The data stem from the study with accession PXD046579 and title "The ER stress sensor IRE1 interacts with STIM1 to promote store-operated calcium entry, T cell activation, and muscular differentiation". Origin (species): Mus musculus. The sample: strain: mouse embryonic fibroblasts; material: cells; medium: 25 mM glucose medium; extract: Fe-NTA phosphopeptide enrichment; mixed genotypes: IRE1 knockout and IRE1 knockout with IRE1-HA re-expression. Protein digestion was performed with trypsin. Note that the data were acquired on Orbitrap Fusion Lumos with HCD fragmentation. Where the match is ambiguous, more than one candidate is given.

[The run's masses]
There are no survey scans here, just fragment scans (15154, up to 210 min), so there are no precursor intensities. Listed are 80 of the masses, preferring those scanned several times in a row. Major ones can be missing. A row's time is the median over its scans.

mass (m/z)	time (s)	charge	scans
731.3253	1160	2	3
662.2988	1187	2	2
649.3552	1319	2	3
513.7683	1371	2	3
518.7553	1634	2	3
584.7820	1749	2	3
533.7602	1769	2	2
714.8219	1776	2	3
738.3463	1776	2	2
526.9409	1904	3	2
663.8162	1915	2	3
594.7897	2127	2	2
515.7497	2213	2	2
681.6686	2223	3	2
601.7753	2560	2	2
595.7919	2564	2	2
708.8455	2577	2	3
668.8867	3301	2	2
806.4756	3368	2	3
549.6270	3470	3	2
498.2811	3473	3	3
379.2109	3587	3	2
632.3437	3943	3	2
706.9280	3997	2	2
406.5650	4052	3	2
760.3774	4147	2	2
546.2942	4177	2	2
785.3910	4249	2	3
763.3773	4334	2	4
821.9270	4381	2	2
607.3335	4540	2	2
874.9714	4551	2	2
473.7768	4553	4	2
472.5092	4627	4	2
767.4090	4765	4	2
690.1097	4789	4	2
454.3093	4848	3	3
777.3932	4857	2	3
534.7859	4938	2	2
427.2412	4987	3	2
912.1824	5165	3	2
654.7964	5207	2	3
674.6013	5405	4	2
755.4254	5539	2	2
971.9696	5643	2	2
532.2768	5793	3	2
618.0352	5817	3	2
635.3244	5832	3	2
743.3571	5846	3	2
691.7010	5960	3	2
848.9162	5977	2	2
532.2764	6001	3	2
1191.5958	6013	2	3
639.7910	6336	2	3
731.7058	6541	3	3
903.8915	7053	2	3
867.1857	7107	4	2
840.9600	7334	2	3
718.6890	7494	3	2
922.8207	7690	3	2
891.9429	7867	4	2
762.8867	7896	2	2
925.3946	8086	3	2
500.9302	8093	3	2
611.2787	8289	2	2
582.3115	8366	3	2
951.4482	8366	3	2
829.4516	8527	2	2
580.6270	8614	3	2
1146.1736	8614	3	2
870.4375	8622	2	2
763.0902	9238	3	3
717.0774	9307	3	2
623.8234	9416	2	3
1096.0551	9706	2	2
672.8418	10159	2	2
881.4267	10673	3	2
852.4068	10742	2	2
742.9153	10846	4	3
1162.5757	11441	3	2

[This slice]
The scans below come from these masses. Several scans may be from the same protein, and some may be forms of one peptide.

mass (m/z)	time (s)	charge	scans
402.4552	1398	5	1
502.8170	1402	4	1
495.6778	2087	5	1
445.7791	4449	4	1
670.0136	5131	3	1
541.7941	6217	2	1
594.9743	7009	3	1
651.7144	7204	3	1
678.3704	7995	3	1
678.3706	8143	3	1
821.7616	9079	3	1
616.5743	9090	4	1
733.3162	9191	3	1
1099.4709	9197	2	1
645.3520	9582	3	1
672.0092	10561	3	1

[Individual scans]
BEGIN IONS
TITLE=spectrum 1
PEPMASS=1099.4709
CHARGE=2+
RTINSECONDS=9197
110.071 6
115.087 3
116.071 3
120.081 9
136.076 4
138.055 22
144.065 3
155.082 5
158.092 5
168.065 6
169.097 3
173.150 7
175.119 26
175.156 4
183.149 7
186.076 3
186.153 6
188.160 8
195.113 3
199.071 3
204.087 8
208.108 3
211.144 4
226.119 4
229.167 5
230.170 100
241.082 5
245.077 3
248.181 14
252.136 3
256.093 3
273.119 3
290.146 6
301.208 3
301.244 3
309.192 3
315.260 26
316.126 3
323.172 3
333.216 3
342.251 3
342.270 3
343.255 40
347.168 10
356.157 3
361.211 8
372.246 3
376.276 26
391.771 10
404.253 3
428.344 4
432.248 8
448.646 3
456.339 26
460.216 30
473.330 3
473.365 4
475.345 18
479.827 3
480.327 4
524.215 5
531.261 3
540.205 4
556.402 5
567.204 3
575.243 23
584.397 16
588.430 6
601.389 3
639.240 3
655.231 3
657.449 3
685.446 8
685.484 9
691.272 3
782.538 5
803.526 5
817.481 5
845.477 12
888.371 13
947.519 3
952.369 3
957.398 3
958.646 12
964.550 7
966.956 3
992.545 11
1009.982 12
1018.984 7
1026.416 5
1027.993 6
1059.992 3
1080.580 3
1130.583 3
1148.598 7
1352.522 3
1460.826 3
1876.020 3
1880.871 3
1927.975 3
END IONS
Interpretation: [+229.1629]-LLQTC[+57.0215]FSS[+79.9663]PTDDSM[+15.9949]DR
How sure: moderate
Close rivals: [+229.1629]-LLQTC[+57.0215]FS[+79.9663]SPTDDSM[+15.9949]DR (very low)
Protein: Hsp70-binding protein 1 (Hspbp1, Q99P31)
Fragment matches (best match): 175.119: y1; 290.146: y2; 524.215: y4; 639.240: y5; 952.369: y8; 343.255: b1; 456.339: b2; 584.397: b3; 685.446: b4; 845.477: b5; 992.545: b6; 158.092: y1-NH3; 273.119: y2-NH3; 460.216: y4-CH4SO; 575.243: y5-CH4SO; 888.371: y8-CH4SO; 1148.598: b8-H3PO4; 315.260: a1; 428.344: a2; 556.402: a3; 657.449: a4; 817.481: a5; 964.550: a6; 120.081: immonium F; 230.170: intact tag

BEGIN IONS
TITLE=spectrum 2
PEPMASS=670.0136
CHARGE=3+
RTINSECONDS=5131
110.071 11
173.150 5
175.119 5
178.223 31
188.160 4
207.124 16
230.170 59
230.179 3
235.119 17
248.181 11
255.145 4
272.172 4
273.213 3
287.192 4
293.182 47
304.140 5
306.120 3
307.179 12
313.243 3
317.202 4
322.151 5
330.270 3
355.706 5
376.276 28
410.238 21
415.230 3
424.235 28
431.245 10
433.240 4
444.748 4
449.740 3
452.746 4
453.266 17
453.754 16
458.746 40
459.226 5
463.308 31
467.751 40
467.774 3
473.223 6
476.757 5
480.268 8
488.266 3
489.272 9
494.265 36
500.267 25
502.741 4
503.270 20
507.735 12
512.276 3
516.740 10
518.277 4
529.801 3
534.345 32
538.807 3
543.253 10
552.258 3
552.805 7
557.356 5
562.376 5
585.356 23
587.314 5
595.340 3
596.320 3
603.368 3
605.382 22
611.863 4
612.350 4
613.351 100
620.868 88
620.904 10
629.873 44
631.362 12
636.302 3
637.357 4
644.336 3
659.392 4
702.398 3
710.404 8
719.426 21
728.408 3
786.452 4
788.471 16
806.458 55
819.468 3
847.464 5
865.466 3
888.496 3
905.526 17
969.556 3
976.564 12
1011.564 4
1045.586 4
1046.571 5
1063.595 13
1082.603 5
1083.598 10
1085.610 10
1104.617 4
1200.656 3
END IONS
Interpretation: [+229.1629]-SNS[+79.9663]LPHSAVSNAASK[+229.1629]
How sure: high
Protein: WD repeat-containing protein 20 (Wdr20, Q9D5R2)
Fragment matches: 376.276: y1; 463.308: y2; 534.345: y3; 605.382: y4; 719.426: y5; 806.458: y6; 905.526: y7; 453.266: y7 2+; 976.564: y8; 1063.595: y9; 1200.656: y10; 317.202: b1; 431.245: b2; 473.223: b6 2+; 516.740: b7 2+; 552.258: b8 2+; 702.398: y5-NH3; 888.496: y7-NH3; 480.268: y8-NH3 2+; 1045.586: y9-H2O; 1046.571: y9-NH3; 500.267: b3-H3PO4; 613.351: b4-H3PO4; 710.404: b5-H3PO4; 847.464: b6-H3PO4; 424.235: b6-H3PO4 2+; 467.751: b7-H3PO4 2+; 507.735: b7-H2O 2+; 503.270: b8-H3PO4 2+; 543.253: b8-H2O 2+; 552.805: b9-H3PO4 2+; 596.320: b10-H3PO4 2+; 636.302: b10-H2O 2+; 637.357: p-H3PO4 3+; 207.124: internal PH-CO; 235.119: internal PH; 304.140: internal PHS-H2O; 322.151: internal PHS; 110.071: immonium H; 230.170: intact tag

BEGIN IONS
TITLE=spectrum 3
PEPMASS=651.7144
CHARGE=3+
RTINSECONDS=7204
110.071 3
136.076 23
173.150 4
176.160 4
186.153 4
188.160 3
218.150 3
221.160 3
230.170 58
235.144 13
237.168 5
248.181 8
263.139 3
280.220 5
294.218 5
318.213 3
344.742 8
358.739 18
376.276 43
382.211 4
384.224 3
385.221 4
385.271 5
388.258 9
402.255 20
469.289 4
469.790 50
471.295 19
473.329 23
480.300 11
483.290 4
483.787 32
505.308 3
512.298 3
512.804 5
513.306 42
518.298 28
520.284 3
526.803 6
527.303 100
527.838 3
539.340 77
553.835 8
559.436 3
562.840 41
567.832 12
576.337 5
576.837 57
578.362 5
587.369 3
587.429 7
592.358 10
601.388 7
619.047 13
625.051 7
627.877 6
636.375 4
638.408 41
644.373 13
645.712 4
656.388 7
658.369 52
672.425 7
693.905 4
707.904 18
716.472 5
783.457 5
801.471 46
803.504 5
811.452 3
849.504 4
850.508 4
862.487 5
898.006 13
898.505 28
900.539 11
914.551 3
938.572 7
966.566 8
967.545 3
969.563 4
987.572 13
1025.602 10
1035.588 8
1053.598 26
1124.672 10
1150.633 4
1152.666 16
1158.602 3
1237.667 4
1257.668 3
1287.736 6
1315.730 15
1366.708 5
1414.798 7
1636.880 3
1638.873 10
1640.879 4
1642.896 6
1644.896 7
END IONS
Interpretation: [+229.1629]-K[+229.1629]ESYSVYVYK[+229.1629]
How sure: very high
Protein: Histone H2B type 1-F/J/L (H2bc7, P10853) (or a close relative)
Fragment matches: 376.276: y1; 539.340: y2; 638.408: y3; 801.471: y4; 900.539: y5; 987.572: y6; 1150.633: y7; 1237.667: y8; 1366.708: y9; 587.429: b1; 294.218: b1 2+; 716.472: b2; 358.739: b2 2+; 803.504: b3; 402.255: b3 2+; 966.566: b4; 483.787: b4 2+; 1053.598: b5; 527.303: b5 2+; 1152.666: b6; 576.837: b6 2+; 1315.730: b7; 658.369: b7 2+; 1414.798: b8; 707.904: b8 2+; 783.457: y4-H2O; 969.563: y6-H2O; 1035.588: b5-H2O; 518.298: b5-H2O 2+; 567.832: b6-H2O 2+; 559.436: a1; 938.572: a4; 1025.602: a5; 1124.672: a6; 1287.736: a7; 645.712: p-H2O 3+; 235.144: internal VY-CO; 263.139: internal VY; 136.076: immonium Y; 230.170: intact tag

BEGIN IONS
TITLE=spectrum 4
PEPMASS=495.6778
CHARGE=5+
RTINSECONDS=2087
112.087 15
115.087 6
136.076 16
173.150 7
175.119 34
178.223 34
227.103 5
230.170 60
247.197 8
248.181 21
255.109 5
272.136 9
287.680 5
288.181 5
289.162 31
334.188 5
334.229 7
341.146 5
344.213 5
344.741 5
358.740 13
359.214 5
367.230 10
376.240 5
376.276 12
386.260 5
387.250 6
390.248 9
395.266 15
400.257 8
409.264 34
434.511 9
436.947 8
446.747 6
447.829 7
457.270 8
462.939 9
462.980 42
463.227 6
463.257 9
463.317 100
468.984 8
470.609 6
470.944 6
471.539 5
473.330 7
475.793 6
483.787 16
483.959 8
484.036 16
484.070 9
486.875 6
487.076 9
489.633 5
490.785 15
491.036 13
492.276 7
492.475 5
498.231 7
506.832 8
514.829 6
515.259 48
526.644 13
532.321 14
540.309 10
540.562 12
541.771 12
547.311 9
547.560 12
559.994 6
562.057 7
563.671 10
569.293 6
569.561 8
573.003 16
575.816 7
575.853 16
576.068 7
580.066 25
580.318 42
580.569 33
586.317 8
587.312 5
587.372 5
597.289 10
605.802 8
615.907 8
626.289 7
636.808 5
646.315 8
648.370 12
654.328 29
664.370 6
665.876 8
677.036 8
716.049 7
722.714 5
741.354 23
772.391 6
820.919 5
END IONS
Interpretation: [+229.1629]-EK[+229.1629]TPPRPQGQRPEPENR
How sure: very high
Protein: E3 ubiquitin-protein ligase RNF185 (Rnf185, Q91YT2)
Fragment matches: 175.119: y1; 289.162: y2; 515.259: y4; 741.354: y6; 541.771: y9 2+; 605.802: y10 2+; 654.328: y11 2+; 359.214: b1; 358.740: b2 2+; 409.264: b3 2+; 483.959: b9 3+; 526.644: b10 3+; 272.136: y2-NH3; 498.231: y4-NH3; 626.289: y5-H2O; 597.289: y10-NH3 2+; 772.391: y13-NH3 2+; 820.919: y14-NH3 2+; 400.257: b3-H2O 2+; 575.853: b6-NH3 2+; 492.276: p-NH3 5+; 341.146: internal PEN; 112.087: immonium R-NH3; 230.170: intact tag; 492.475: p-NH3 5+ M+1

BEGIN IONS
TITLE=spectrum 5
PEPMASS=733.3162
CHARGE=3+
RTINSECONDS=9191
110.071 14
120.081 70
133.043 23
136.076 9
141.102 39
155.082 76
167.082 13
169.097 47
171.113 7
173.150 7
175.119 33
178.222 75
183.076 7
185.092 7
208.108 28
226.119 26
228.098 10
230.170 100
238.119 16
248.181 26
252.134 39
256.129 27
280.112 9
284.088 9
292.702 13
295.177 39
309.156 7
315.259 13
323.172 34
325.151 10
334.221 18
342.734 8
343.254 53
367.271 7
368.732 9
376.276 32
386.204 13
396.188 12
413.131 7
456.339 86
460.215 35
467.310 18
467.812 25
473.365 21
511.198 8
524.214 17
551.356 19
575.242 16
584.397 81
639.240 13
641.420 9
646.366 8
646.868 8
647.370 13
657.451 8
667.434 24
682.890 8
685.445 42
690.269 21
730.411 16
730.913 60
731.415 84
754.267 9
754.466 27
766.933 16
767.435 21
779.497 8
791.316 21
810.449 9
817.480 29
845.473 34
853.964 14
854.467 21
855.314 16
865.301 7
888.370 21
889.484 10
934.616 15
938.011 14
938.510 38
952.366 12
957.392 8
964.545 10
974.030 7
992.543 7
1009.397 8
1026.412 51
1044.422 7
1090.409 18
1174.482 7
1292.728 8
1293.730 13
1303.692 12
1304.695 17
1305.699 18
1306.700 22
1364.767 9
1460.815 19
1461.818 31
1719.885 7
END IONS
Interpretation: [+229.1629]-LLQTC[+57.0215]FSS[+79.9663]PTDDSM[+15.9949]DR
How sure: high
Protein: Hsp70-binding protein 1 (Hspbp1, Q99P31)
Fragment matches: 175.119: y1; 524.214: y4; 639.240: y5; 754.267: y6; 855.314: y7; 952.366: y8; 343.254: b1; 456.339: b2; 584.397: b3; 685.445: b4; 845.473: b5; 992.543: b6; 460.215: y4-CH4SO; 575.242: y5-CH4SO; 690.269: y6-CH4SO; 791.316: y7-CH4SO; 888.370: y8-CH4SO; 511.198: y9-H3PO4 2+; 667.434: b4-H2O; 315.259: a1; 657.451: a4; 817.480: a5; 964.545: a6; 120.081: immonium F; 133.043: immonium C(cam); 230.170: intact tag

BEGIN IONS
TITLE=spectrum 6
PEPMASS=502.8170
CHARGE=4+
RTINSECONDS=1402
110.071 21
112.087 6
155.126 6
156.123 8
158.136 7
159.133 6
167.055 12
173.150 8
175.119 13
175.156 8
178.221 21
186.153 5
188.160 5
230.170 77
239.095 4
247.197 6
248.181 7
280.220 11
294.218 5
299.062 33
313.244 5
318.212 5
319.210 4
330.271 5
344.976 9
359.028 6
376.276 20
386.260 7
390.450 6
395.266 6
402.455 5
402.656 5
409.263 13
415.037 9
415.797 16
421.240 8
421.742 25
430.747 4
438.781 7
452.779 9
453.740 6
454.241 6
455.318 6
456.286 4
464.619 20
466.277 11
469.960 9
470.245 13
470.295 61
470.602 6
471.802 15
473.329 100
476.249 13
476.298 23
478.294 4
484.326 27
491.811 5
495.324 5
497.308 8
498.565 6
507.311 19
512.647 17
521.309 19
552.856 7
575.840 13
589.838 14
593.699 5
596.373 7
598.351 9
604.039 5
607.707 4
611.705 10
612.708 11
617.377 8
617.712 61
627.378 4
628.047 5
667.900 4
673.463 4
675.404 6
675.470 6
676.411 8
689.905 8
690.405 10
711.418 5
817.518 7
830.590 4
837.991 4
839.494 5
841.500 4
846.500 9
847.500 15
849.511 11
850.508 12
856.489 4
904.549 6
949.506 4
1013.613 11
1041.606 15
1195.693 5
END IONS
Interpretation: [+229.1629]-K[+229.1629]TESHHK[+229.1629]PK[+229.1629]
How sure: very high
Protein: Histone H2A type 1-F (Hist1h2af, Q8CGP5)
Fragment matches: 376.276: y1; 473.329: y2; 830.590: y3; 415.797: y3 2+; 484.326: y4 2+; 552.856: y5 2+; 596.373: y6 2+; 711.418: y8 2+; 294.218: b1 2+; 817.518: b3; 409.263: b3 2+; 904.549: b4; 452.779: b4 2+; 1041.606: b5; 521.309: b5 2+; 589.838: b6 2+; 512.647: b7 3+; 455.318: y2-H2O; 1013.613: a5; 498.565: p-NH3 4+; 110.071: immonium H; 230.170: intact tag

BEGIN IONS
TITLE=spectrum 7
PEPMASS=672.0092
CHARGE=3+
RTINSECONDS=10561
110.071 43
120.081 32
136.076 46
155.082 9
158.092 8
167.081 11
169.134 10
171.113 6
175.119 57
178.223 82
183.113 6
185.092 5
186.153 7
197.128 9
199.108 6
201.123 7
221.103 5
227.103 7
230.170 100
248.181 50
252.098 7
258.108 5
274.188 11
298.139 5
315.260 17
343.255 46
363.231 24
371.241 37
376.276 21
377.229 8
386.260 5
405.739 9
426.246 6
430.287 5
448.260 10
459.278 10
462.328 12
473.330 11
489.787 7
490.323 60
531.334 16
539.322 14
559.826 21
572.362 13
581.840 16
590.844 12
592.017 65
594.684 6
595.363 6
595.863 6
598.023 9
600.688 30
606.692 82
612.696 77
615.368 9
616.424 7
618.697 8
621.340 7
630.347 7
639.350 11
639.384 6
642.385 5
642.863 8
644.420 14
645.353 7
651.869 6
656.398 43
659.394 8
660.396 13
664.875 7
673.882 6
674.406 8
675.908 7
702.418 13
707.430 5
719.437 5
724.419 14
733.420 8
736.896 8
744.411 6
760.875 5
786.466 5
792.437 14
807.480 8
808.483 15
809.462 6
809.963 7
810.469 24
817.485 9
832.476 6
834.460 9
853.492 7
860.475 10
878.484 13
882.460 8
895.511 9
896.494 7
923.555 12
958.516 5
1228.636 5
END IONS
Interpretation: [+229.1629]-LFPS[+79.9663]PGLPTRTS[+79.9663]PVR
How sure: high
Close rivals: [+229.1629]-LFPS[+79.9663]PGLPTRT[+79.9663]SPVR (very low); [+229.1629]-LFPS[+79.9663]PGLPT[+79.9663]RTSPVR (very low)
Protein: Patatin-like phospholipase domain-containing protein 6 (Pnpla6, Q3TRM4)
Fragment matches (best match): 175.119: y1; 274.188: y2; 371.241: y3; 343.255: b1; 490.323: b2; 158.092: y1-NH3; 895.511: y8-H3PO4; 448.260: y8-H3PO4 2+; 581.840: y11-H3PO4 2+; 656.398: b4-H3PO4; 810.469: b6-H3PO4; 923.555: b7-H3PO4; 639.384: b10-H3PO4 2+; 315.260: a1; 462.328: a2; 639.350: p-H3PO4 3+; 120.081: immonium F; 230.170: intact tag

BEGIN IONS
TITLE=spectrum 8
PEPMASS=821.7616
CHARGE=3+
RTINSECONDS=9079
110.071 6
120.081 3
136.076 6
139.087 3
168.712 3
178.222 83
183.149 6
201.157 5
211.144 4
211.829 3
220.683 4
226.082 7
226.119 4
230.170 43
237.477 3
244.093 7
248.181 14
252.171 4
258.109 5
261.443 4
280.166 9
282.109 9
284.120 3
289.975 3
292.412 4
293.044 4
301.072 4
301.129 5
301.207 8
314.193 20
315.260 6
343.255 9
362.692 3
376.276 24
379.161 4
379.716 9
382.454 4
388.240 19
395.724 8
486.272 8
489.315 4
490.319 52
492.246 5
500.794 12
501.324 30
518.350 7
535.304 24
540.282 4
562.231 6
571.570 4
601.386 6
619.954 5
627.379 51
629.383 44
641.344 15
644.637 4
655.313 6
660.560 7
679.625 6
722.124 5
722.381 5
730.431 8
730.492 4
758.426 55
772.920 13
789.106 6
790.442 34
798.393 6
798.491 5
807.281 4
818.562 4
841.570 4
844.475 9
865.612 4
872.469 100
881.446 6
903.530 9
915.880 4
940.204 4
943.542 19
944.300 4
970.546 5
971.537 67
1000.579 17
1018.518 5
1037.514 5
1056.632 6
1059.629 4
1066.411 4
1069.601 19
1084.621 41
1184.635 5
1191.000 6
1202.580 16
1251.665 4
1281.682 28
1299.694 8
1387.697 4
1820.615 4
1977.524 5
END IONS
Interpretation: [+229.1629]-ASIQENVLPDS[+79.9663]PLYHNK[+229.1629]
How sure: very high
Protein: Sphingomyelin phosphodiesterase 4 (Smpd4, Q6ZPR5)
Fragment matches: 376.276: y1; 490.319: y2; 627.379: y3; 314.193: y3 2+; 790.442: y4; 395.724: y4 2+; 903.530: y5; 1000.579: y6; 500.794: y6 2+; 301.207: b1; 388.240: b2; 501.324: b3; 629.383: b4; 758.426: b5; 872.469: b6; 971.537: b7; 1084.621: b8; 1069.601: y7-H3PO4; 535.304: y7-H3PO4 2+; 1184.635: y8-H3PO4; 1281.682: y9-H3PO4; 641.344: y9-H3PO4 2+; 601.386: a4; 730.431: a5; 844.475: a6; 943.542: a7; 1056.632: a8; 789.106: p-H3PO4 3+; 183.149: internal LP-CO; 211.144: internal LP; 226.082: internal EN-H2O; 244.093: internal EN; 258.109: internal QE; 301.129: internal YH; 110.071: immonium H; 136.076: immonium Y; 230.170: intact tag

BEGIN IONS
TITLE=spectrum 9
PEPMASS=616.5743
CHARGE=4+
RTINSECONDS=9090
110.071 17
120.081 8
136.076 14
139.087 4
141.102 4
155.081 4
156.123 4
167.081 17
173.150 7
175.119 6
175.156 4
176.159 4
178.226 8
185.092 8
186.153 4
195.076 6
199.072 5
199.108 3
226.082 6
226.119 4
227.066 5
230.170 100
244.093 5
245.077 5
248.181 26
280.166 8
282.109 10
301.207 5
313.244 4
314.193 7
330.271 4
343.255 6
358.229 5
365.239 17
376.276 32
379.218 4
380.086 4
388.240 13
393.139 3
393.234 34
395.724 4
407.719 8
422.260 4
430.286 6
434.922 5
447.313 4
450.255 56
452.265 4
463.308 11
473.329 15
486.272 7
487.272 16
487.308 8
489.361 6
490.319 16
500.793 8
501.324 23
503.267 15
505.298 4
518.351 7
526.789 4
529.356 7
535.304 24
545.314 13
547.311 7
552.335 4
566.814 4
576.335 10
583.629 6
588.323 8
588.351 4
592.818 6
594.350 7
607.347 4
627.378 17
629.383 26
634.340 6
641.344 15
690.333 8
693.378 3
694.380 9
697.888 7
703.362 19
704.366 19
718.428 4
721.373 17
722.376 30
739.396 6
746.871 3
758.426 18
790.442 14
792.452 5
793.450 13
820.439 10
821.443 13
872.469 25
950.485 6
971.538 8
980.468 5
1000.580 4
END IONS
Same neutral mass as scan 8, at another charge and at about the same time. The peaks in common include scan 8's y1, y2, y3, y3 2+, y4, y4 2+, y6 and y6 2+.
Interpretation: [+229.1629]-ASIQENVLPDS[+79.9663]PLYHNK[+229.1629]
How sure: very high
Protein: Sphingomyelin phosphodiesterase 4 (Smpd4, Q6ZPR5)
Fragment matches: 376.276: y1; 490.319: y2; 627.378: y3; 314.193: y3 2+; 790.442: y4; 395.724: y4 2+; 452.265: y5 2+; 1000.580: y6; 500.793: y6 2+; 690.333: y9 2+; 746.871: y10 2+; 301.207: b1; 388.240: b2; 501.324: b3; 629.383: b4; 758.426: b5; 872.469: b6; 971.538: b7; 535.304: y7-H3PO4 2+; 592.818: y8-H3PO4 2+; 641.344: y9-H3PO4 2+; 697.888: y10-H3PO4 2+; 473.329: a3; 380.086: internal PDS[+79.9663]; 110.071: immonium H; 136.076: immonium Y; 230.170: intact tag

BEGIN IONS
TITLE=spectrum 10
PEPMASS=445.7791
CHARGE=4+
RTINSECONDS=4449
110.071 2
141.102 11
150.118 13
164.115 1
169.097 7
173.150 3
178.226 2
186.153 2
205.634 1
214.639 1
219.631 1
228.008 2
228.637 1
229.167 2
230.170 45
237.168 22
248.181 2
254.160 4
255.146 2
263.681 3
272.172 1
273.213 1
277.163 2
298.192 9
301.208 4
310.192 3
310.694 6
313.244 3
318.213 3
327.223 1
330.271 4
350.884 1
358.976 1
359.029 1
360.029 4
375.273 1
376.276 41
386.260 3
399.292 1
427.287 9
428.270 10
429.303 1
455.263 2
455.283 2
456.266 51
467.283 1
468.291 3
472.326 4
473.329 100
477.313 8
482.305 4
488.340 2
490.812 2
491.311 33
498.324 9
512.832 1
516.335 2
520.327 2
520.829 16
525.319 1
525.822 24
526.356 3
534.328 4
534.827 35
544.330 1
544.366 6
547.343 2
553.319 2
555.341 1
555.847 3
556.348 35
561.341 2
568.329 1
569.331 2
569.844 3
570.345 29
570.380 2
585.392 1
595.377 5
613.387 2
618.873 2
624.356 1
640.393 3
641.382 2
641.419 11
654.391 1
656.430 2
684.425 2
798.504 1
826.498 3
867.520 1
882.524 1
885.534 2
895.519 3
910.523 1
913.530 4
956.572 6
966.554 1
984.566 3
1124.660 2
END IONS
Interpretation: [+229.1629]-PEPAK[+229.1629]SAPAPK[+229.1629]
How sure: very high
Protein: Histone H2B type 1-F/J/L (H2bc7, P10853) (or a close relative)
Fragment matches: 376.276: y1; 473.329: y2; 237.168: y2 2+; 544.366: y3; 641.419: y4; 327.223: b1; 456.266: b2; 553.319: b3; 624.356: b4; 491.311: b5 2+; 534.827: b6 2+; 570.345: b7 2+; 618.873: b8 2+; 654.391: b9 2+; 526.356: y3-H2O; 482.305: b5-H2O 2+; 525.822: b6-H2O 2+; 561.341: b7-H2O 2+; 428.270: a2; 525.319: a3; 141.102: internal PA-CO; 169.097: internal PA; 429.303: internal AK[+229.1629]; 498.324: internal AK[+229.1629]S-H2O; 516.335: internal AK[+229.1629]S; 613.387: internal PAK[+229.1629]S; 684.425: internal PAK[+229.1629]SA; 230.170: intact tag

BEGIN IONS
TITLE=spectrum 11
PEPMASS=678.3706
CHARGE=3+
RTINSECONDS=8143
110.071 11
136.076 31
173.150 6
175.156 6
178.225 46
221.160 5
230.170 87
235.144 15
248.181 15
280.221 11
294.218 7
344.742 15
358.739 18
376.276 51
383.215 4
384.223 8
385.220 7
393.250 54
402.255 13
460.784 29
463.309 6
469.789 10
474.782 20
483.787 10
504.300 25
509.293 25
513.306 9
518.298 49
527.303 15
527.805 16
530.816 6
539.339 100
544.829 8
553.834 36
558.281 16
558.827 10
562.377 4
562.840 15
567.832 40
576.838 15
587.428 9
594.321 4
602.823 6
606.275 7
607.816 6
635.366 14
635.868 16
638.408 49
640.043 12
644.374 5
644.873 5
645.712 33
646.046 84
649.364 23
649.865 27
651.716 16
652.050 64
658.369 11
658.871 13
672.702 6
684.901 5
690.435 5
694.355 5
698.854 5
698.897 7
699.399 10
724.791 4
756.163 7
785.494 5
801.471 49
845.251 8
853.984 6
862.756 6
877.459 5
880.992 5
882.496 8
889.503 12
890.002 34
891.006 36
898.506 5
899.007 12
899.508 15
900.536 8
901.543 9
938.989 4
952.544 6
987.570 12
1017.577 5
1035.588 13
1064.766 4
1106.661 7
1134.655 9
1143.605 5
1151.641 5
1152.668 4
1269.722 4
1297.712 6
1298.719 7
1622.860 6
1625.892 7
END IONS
Compared with scan 3, the neutral mass is about 79.97 Da heavier. Recurring here: that scan's b1 2+, b2 2+, y1, y2, y3, y4, y5 and y6.
Interpretation: [+229.1629]-K[+229.1629]ES[+79.9663]YSVYVYK[+229.1629]
How sure: very high
Protein: Histone H2B type 1-F/J/L (H2bc7, P10853) (or a close relative)
Fragment matches: 376.276: y1; 539.339: y2; 638.408: y3; 801.471: y4; 900.536: y5; 987.570: y6; 587.428: b1; 294.218: b1 2+; 358.739: b2 2+; 785.494: b3-H3PO4; 393.250: b3-H3PO4 2+; 474.782: b4-H3PO4 2+; 1035.588: b5-H3PO4; 518.298: b5-H3PO4 2+; 558.281: b5-H2O 2+; 1134.655: b6-H3PO4; 567.832: b6-H3PO4 2+; 607.816: b6-H2O 2+; 1297.712: b7-H3PO4; 649.364: b7-H3PO4 2+; 698.897: b8-H3PO4 2+; 645.712: p-H3PO4 3+; 672.702: p-NH3 3+; 136.076: immonium Y; 230.170: intact tag; 649.865: b7-H3PO4 2+ M+1; 699.399: b8-H3PO4 2+ M+1; 901.543: y5 M+1; 1298.719: b7-H3PO4 M+1

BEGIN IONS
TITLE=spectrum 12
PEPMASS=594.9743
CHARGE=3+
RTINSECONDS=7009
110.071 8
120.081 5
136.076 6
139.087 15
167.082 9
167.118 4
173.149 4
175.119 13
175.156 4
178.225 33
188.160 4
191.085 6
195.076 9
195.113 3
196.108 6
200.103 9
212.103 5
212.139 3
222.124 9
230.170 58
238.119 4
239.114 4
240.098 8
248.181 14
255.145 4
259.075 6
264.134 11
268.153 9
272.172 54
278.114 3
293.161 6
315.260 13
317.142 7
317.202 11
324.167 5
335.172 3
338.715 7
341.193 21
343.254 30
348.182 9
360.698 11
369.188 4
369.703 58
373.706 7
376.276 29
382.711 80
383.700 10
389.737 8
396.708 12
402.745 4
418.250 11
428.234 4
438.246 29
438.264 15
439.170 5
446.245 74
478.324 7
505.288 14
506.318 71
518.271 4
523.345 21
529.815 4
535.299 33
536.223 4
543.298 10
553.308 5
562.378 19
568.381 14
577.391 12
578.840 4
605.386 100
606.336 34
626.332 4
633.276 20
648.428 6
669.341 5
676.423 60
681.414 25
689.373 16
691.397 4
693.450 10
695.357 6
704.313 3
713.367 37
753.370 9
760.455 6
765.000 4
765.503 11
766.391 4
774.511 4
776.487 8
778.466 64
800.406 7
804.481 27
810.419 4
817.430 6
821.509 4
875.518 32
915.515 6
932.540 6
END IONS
Interpretation: [+229.1629]-SEPTS[+79.9663]PPPSAFK[+229.1629]
How sure: moderate
Close rivals: [+229.1629]-SEPT[+79.9663]SPPPSAFK[+229.1629] (very low)
Protein: Proline and serine-rich protein 1 (Proser1, Q5PRE5)
Fragment matches (best match): 376.276: y1; 523.345: y2; 681.414: y4; 778.466: y5; 389.737: y5 2+; 875.518: y6; 438.264: y6 2+; 669.341: y10 2+; 317.202: b1; 446.245: b2; 543.298: b3; 506.318: y2-NH3; 760.455: y5-H2O; 428.234: b2-H2O; 626.332: b4-H2O; 713.367: b5-H3PO4; 810.419: b6-H3PO4; 418.250: a2; 120.081: immonium F; 230.170: intact tag

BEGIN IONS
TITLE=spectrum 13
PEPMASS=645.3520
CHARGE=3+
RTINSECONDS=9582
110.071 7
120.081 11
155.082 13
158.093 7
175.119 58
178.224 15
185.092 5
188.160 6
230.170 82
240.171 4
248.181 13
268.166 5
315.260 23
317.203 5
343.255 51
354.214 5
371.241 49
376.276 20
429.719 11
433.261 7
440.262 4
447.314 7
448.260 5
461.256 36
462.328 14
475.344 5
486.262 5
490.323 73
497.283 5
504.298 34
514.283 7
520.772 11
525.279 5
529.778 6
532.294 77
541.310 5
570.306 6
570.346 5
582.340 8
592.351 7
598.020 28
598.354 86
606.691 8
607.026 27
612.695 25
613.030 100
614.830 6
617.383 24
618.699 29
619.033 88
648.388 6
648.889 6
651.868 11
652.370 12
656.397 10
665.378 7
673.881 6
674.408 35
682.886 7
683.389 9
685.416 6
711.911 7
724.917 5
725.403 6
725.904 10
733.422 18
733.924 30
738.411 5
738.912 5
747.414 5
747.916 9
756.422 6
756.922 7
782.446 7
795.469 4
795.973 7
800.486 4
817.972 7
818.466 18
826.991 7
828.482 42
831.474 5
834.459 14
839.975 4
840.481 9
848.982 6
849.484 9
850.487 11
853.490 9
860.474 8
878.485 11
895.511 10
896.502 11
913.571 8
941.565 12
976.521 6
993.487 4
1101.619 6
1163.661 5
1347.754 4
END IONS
Against scan 7, the neutral mass is about 79.97 Da lighter. Shared peaks include scan 7's b1, b2, y1 and y3.
Interpretation: [+229.1629]-LFPSPGLPTRTS[+79.9663]PVR
How sure: very high
Protein: Patatin-like phospholipase domain-containing protein 6 (Pnpla6, Q3TRM4)
Fragment matches: 175.119: y1; 371.241: y3; 993.487: y8; 343.255: b1; 490.323: b2; 674.408: b4; 828.482: b6; 941.565: b7; 648.388: b10 2+; 158.093: y1-NH3; 354.214: y3-NH3; 440.262: y4-H3PO4; 541.310: y5-H3PO4; 895.511: y8-H3PO4; 448.260: y8-H3PO4 2+; 673.881: y13-H3PO4 2+; 747.414: y14-H3PO4 2+; 656.397: b4-H2O; 733.422: b12-H3PO4 2+; 315.260: a1; 462.328: a2; 800.486: a6; 913.571: a7; 612.695: p-H3PO4 3+; 268.166: internal PGL; 120.081: immonium F; 230.170: intact tag; 648.889: b10 2+ M+1; 733.924: b12-H3PO4 2+ M+1; 747.916: y14-H3PO4 2+ M+1

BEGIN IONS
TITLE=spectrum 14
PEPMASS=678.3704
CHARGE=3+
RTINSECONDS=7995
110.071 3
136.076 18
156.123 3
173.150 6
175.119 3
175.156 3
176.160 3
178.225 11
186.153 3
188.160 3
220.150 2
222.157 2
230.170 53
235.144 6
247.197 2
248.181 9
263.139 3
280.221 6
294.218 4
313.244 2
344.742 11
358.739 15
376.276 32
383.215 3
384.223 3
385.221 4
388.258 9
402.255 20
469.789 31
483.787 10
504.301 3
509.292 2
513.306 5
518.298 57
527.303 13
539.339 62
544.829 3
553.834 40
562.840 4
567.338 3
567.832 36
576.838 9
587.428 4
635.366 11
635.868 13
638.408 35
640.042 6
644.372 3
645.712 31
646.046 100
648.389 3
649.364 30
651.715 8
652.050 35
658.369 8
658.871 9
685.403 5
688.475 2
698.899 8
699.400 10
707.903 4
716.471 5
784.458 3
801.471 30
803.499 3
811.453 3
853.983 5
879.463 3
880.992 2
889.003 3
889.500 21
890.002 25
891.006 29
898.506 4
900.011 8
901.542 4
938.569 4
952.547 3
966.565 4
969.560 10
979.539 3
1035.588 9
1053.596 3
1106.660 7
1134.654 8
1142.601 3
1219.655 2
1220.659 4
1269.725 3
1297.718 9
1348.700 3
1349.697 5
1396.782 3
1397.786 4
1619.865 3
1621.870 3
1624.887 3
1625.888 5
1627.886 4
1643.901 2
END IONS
Same precursor as scan 11, but 2 min earlier. A modification may sit on another residue here, which would move the fragments between the two sites. The peaks in common include scan 11's b1, b1 2+, b2 2+, y1, y2, y3 and y4.
Interpretation: [+229.1629]-K[+229.1629]ESYS[+79.9663]VYVYK[+229.1629]
How sure: very high
Protein: Histone H2B type 1-F/J/L (H2bc7, P10853) (or a close relative)
Fragment matches: 376.276: y1; 539.339: y2; 638.408: y3; 801.471: y4; 587.428: b1; 294.218: b1 2+; 716.471: b2; 358.739: b2 2+; 803.499: b3; 402.255: b3 2+; 966.565: b4; 483.787: b4 2+; 969.560: y6-H3PO4; 1219.655: y8-H3PO4; 1348.700: y9-H3PO4; 1035.588: b5-H3PO4; 518.298: b5-H3PO4 2+; 1134.654: b6-H3PO4; 567.832: b6-H3PO4 2+; 1297.718: b7-H3PO4; 649.364: b7-H3PO4 2+; 1396.782: b8-H3PO4; 698.899: b8-H3PO4 2+; 688.475: a2; 938.569: a4; 645.712: p-H3PO4 3+; 235.144: internal VY-CO; 263.139: internal VY; 136.076: immonium Y; 230.170: intact tag; 699.400: b8-H3PO4 2+ M+1; 1349.697: y9-H3PO4 M+1; 1397.786: b8-H3PO4 M+1

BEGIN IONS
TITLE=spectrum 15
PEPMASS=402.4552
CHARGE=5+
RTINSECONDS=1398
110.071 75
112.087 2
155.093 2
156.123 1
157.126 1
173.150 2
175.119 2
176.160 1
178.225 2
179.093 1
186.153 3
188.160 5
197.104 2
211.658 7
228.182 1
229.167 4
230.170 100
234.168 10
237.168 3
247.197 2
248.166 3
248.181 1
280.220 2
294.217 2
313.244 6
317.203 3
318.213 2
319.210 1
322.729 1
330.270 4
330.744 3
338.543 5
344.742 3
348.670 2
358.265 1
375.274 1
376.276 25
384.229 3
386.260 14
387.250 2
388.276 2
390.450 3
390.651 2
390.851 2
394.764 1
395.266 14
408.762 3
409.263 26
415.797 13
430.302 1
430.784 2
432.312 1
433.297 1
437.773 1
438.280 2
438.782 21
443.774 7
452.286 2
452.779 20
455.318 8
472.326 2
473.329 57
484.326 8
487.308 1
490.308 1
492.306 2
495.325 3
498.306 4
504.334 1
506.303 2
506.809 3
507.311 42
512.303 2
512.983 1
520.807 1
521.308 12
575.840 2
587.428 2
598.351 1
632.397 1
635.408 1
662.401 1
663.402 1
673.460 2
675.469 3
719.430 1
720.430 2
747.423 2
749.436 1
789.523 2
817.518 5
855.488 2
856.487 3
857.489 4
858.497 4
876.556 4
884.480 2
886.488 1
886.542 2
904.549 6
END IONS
Same neutral mass as scan 6, in a different charge state and at about the same time. The peaks in common include scan 6's b3 2+, b4, b4 2+, b5 2+, y1, y2, y3 2+ and y4 2+.
Interpretation: [+229.1629]-K[+229.1629]TESHHK[+229.1629]PK[+229.1629]
How sure: very high
Protein: Histone H2A type 1-F (Hist1h2af, Q8CGP5)
Fragment matches: 376.276: y1; 473.329: y2; 237.168: y2 2+; 415.797: y3 2+; 484.326: y4 2+; 587.428: b1; 294.217: b1 2+; 344.742: b2 2+; 817.518: b3; 409.263: b3 2+; 904.549: b4; 452.779: b4 2+; 521.308: b5 2+; 358.265: y1-H2O; 455.318: y2-H2O; 886.542: b4-H2O; 443.774: b4-H2O 2+; 512.303: b5-H2O 2+; 789.523: a3; 876.556: a4; 495.325: internal HK[+229.1629]; 110.071: immonium H; 230.170: intact tag

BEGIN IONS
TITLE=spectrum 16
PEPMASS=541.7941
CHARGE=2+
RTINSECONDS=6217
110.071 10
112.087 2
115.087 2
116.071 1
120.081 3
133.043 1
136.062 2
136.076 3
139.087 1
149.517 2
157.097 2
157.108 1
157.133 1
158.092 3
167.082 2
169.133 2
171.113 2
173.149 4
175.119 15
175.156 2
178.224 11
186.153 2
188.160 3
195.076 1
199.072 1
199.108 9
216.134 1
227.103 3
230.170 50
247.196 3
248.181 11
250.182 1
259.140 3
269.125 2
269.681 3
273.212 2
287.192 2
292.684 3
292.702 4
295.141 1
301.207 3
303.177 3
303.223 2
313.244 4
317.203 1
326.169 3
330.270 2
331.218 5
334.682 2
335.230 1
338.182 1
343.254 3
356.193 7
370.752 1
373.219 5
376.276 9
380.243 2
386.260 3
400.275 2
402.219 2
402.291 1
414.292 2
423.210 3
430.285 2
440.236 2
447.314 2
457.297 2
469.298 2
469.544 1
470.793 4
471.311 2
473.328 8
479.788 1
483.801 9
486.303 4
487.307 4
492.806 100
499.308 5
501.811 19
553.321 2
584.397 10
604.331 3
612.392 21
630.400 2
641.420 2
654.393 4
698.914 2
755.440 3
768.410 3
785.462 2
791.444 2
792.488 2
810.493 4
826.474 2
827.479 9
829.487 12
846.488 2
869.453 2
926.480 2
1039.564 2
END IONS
Interpretation: [+229.1629]-TVS[+79.9663]LPTR
How sure: very high
Protein: Kinesin-like protein KIF21B (Kif21b, Q9QXL1)
Fragment matches: 175.119: y1; 373.219: y3; 486.303: y4; 331.218: b1; 430.285: b2; 157.108: y1-H2O; 158.092: y1-NH3; 259.140: y2-NH3; 356.193: y3-NH3; 654.393: y6-H3PO4; 499.308: b3-H3PO4; 612.392: b4-H3PO4; 810.493: b6-H3PO4; 303.223: a1; 402.291: a2; 492.806: p-H3PO4 2+; 112.087: immonium R-NH3; 230.170: intact tag

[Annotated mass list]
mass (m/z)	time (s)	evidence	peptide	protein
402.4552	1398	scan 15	[+229.1629]-K[+229.1629]TESHHK[+229.1629]PK[+229.1629]	Hist1h2af
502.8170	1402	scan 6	[+229.1629]-K[+229.1629]TESHHK[+229.1629]PK[+229.1629]	Hist1h2af
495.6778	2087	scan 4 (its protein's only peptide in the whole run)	[+229.1629]-EK[+229.1629]TPPRPQGQRPEPENR	Rnf185 (rests on one peptide)
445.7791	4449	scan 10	[+229.1629]-PEPAK[+229.1629]SAPAPK[+229.1629]	H2bc7 (or a close relative)
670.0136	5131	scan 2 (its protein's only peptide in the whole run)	[+229.1629]-SNS[+79.9663]LPHSAVSNAASK[+229.1629]	Wdr20 (rests on one peptide)
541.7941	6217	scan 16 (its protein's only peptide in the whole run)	[+229.1629]-TVS[+79.9663]LPTR	Kif21b (rests on one peptide)
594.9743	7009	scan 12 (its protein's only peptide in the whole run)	[+229.1629]-SEPTS[+79.9663]PPPSAFK[+229.1629] (site uncertain)	Proser1 (rests on one peptide)
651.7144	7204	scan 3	[+229.1629]-K[+229.1629]ESYSVYVYK[+229.1629]	H2bc7 (or a close relative)
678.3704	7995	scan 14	[+229.1629]-K[+229.1629]ESYS[+79.9663]VYVYK[+229.1629]	H2bc7 (or a close relative)
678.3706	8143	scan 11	[+229.1629]-K[+229.1629]ES[+79.9663]YSVYVYK[+229.1629]	H2bc7 (or a close relative)
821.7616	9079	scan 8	[+229.1629]-ASIQENVLPDS[+79.9663]PLYHNK[+229.1629]	Smpd4
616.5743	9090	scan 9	[+229.1629]-ASIQENVLPDS[+79.9663]PLYHNK[+229.1629]	Smpd4
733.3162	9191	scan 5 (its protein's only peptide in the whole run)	[+229.1629]-LLQTC[+57.0215]FSS[+79.9663]PTDDSM[+15.9949]DR	Hspbp1 (rests on one peptide)
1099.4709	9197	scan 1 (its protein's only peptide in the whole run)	[+229.1629]-LLQTC[+57.0215]FSS[+79.9663]PTDDSM[+15.9949]DR (site uncertain)	Hspbp1 (rests on one peptide)
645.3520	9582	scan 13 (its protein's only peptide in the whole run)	[+229.1629]-LFPSPGLPTRTS[+79.9663]PVR	Pnpla6 (rests on one peptide)
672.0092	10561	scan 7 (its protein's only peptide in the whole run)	[+229.1629]-LFPS[+79.9663]PGLPTRTS[+79.9663]PVR (site uncertain)	Pnpla6 (rests on one peptide)

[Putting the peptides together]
- Scans 3, 10, 11 and 14: 2 peptides of Histone H2B type 1-F/J/L (H2bc7, P10853). These scans cover residues 2-12 and 35-44 of its 126 residues. Each could also come from a close relative.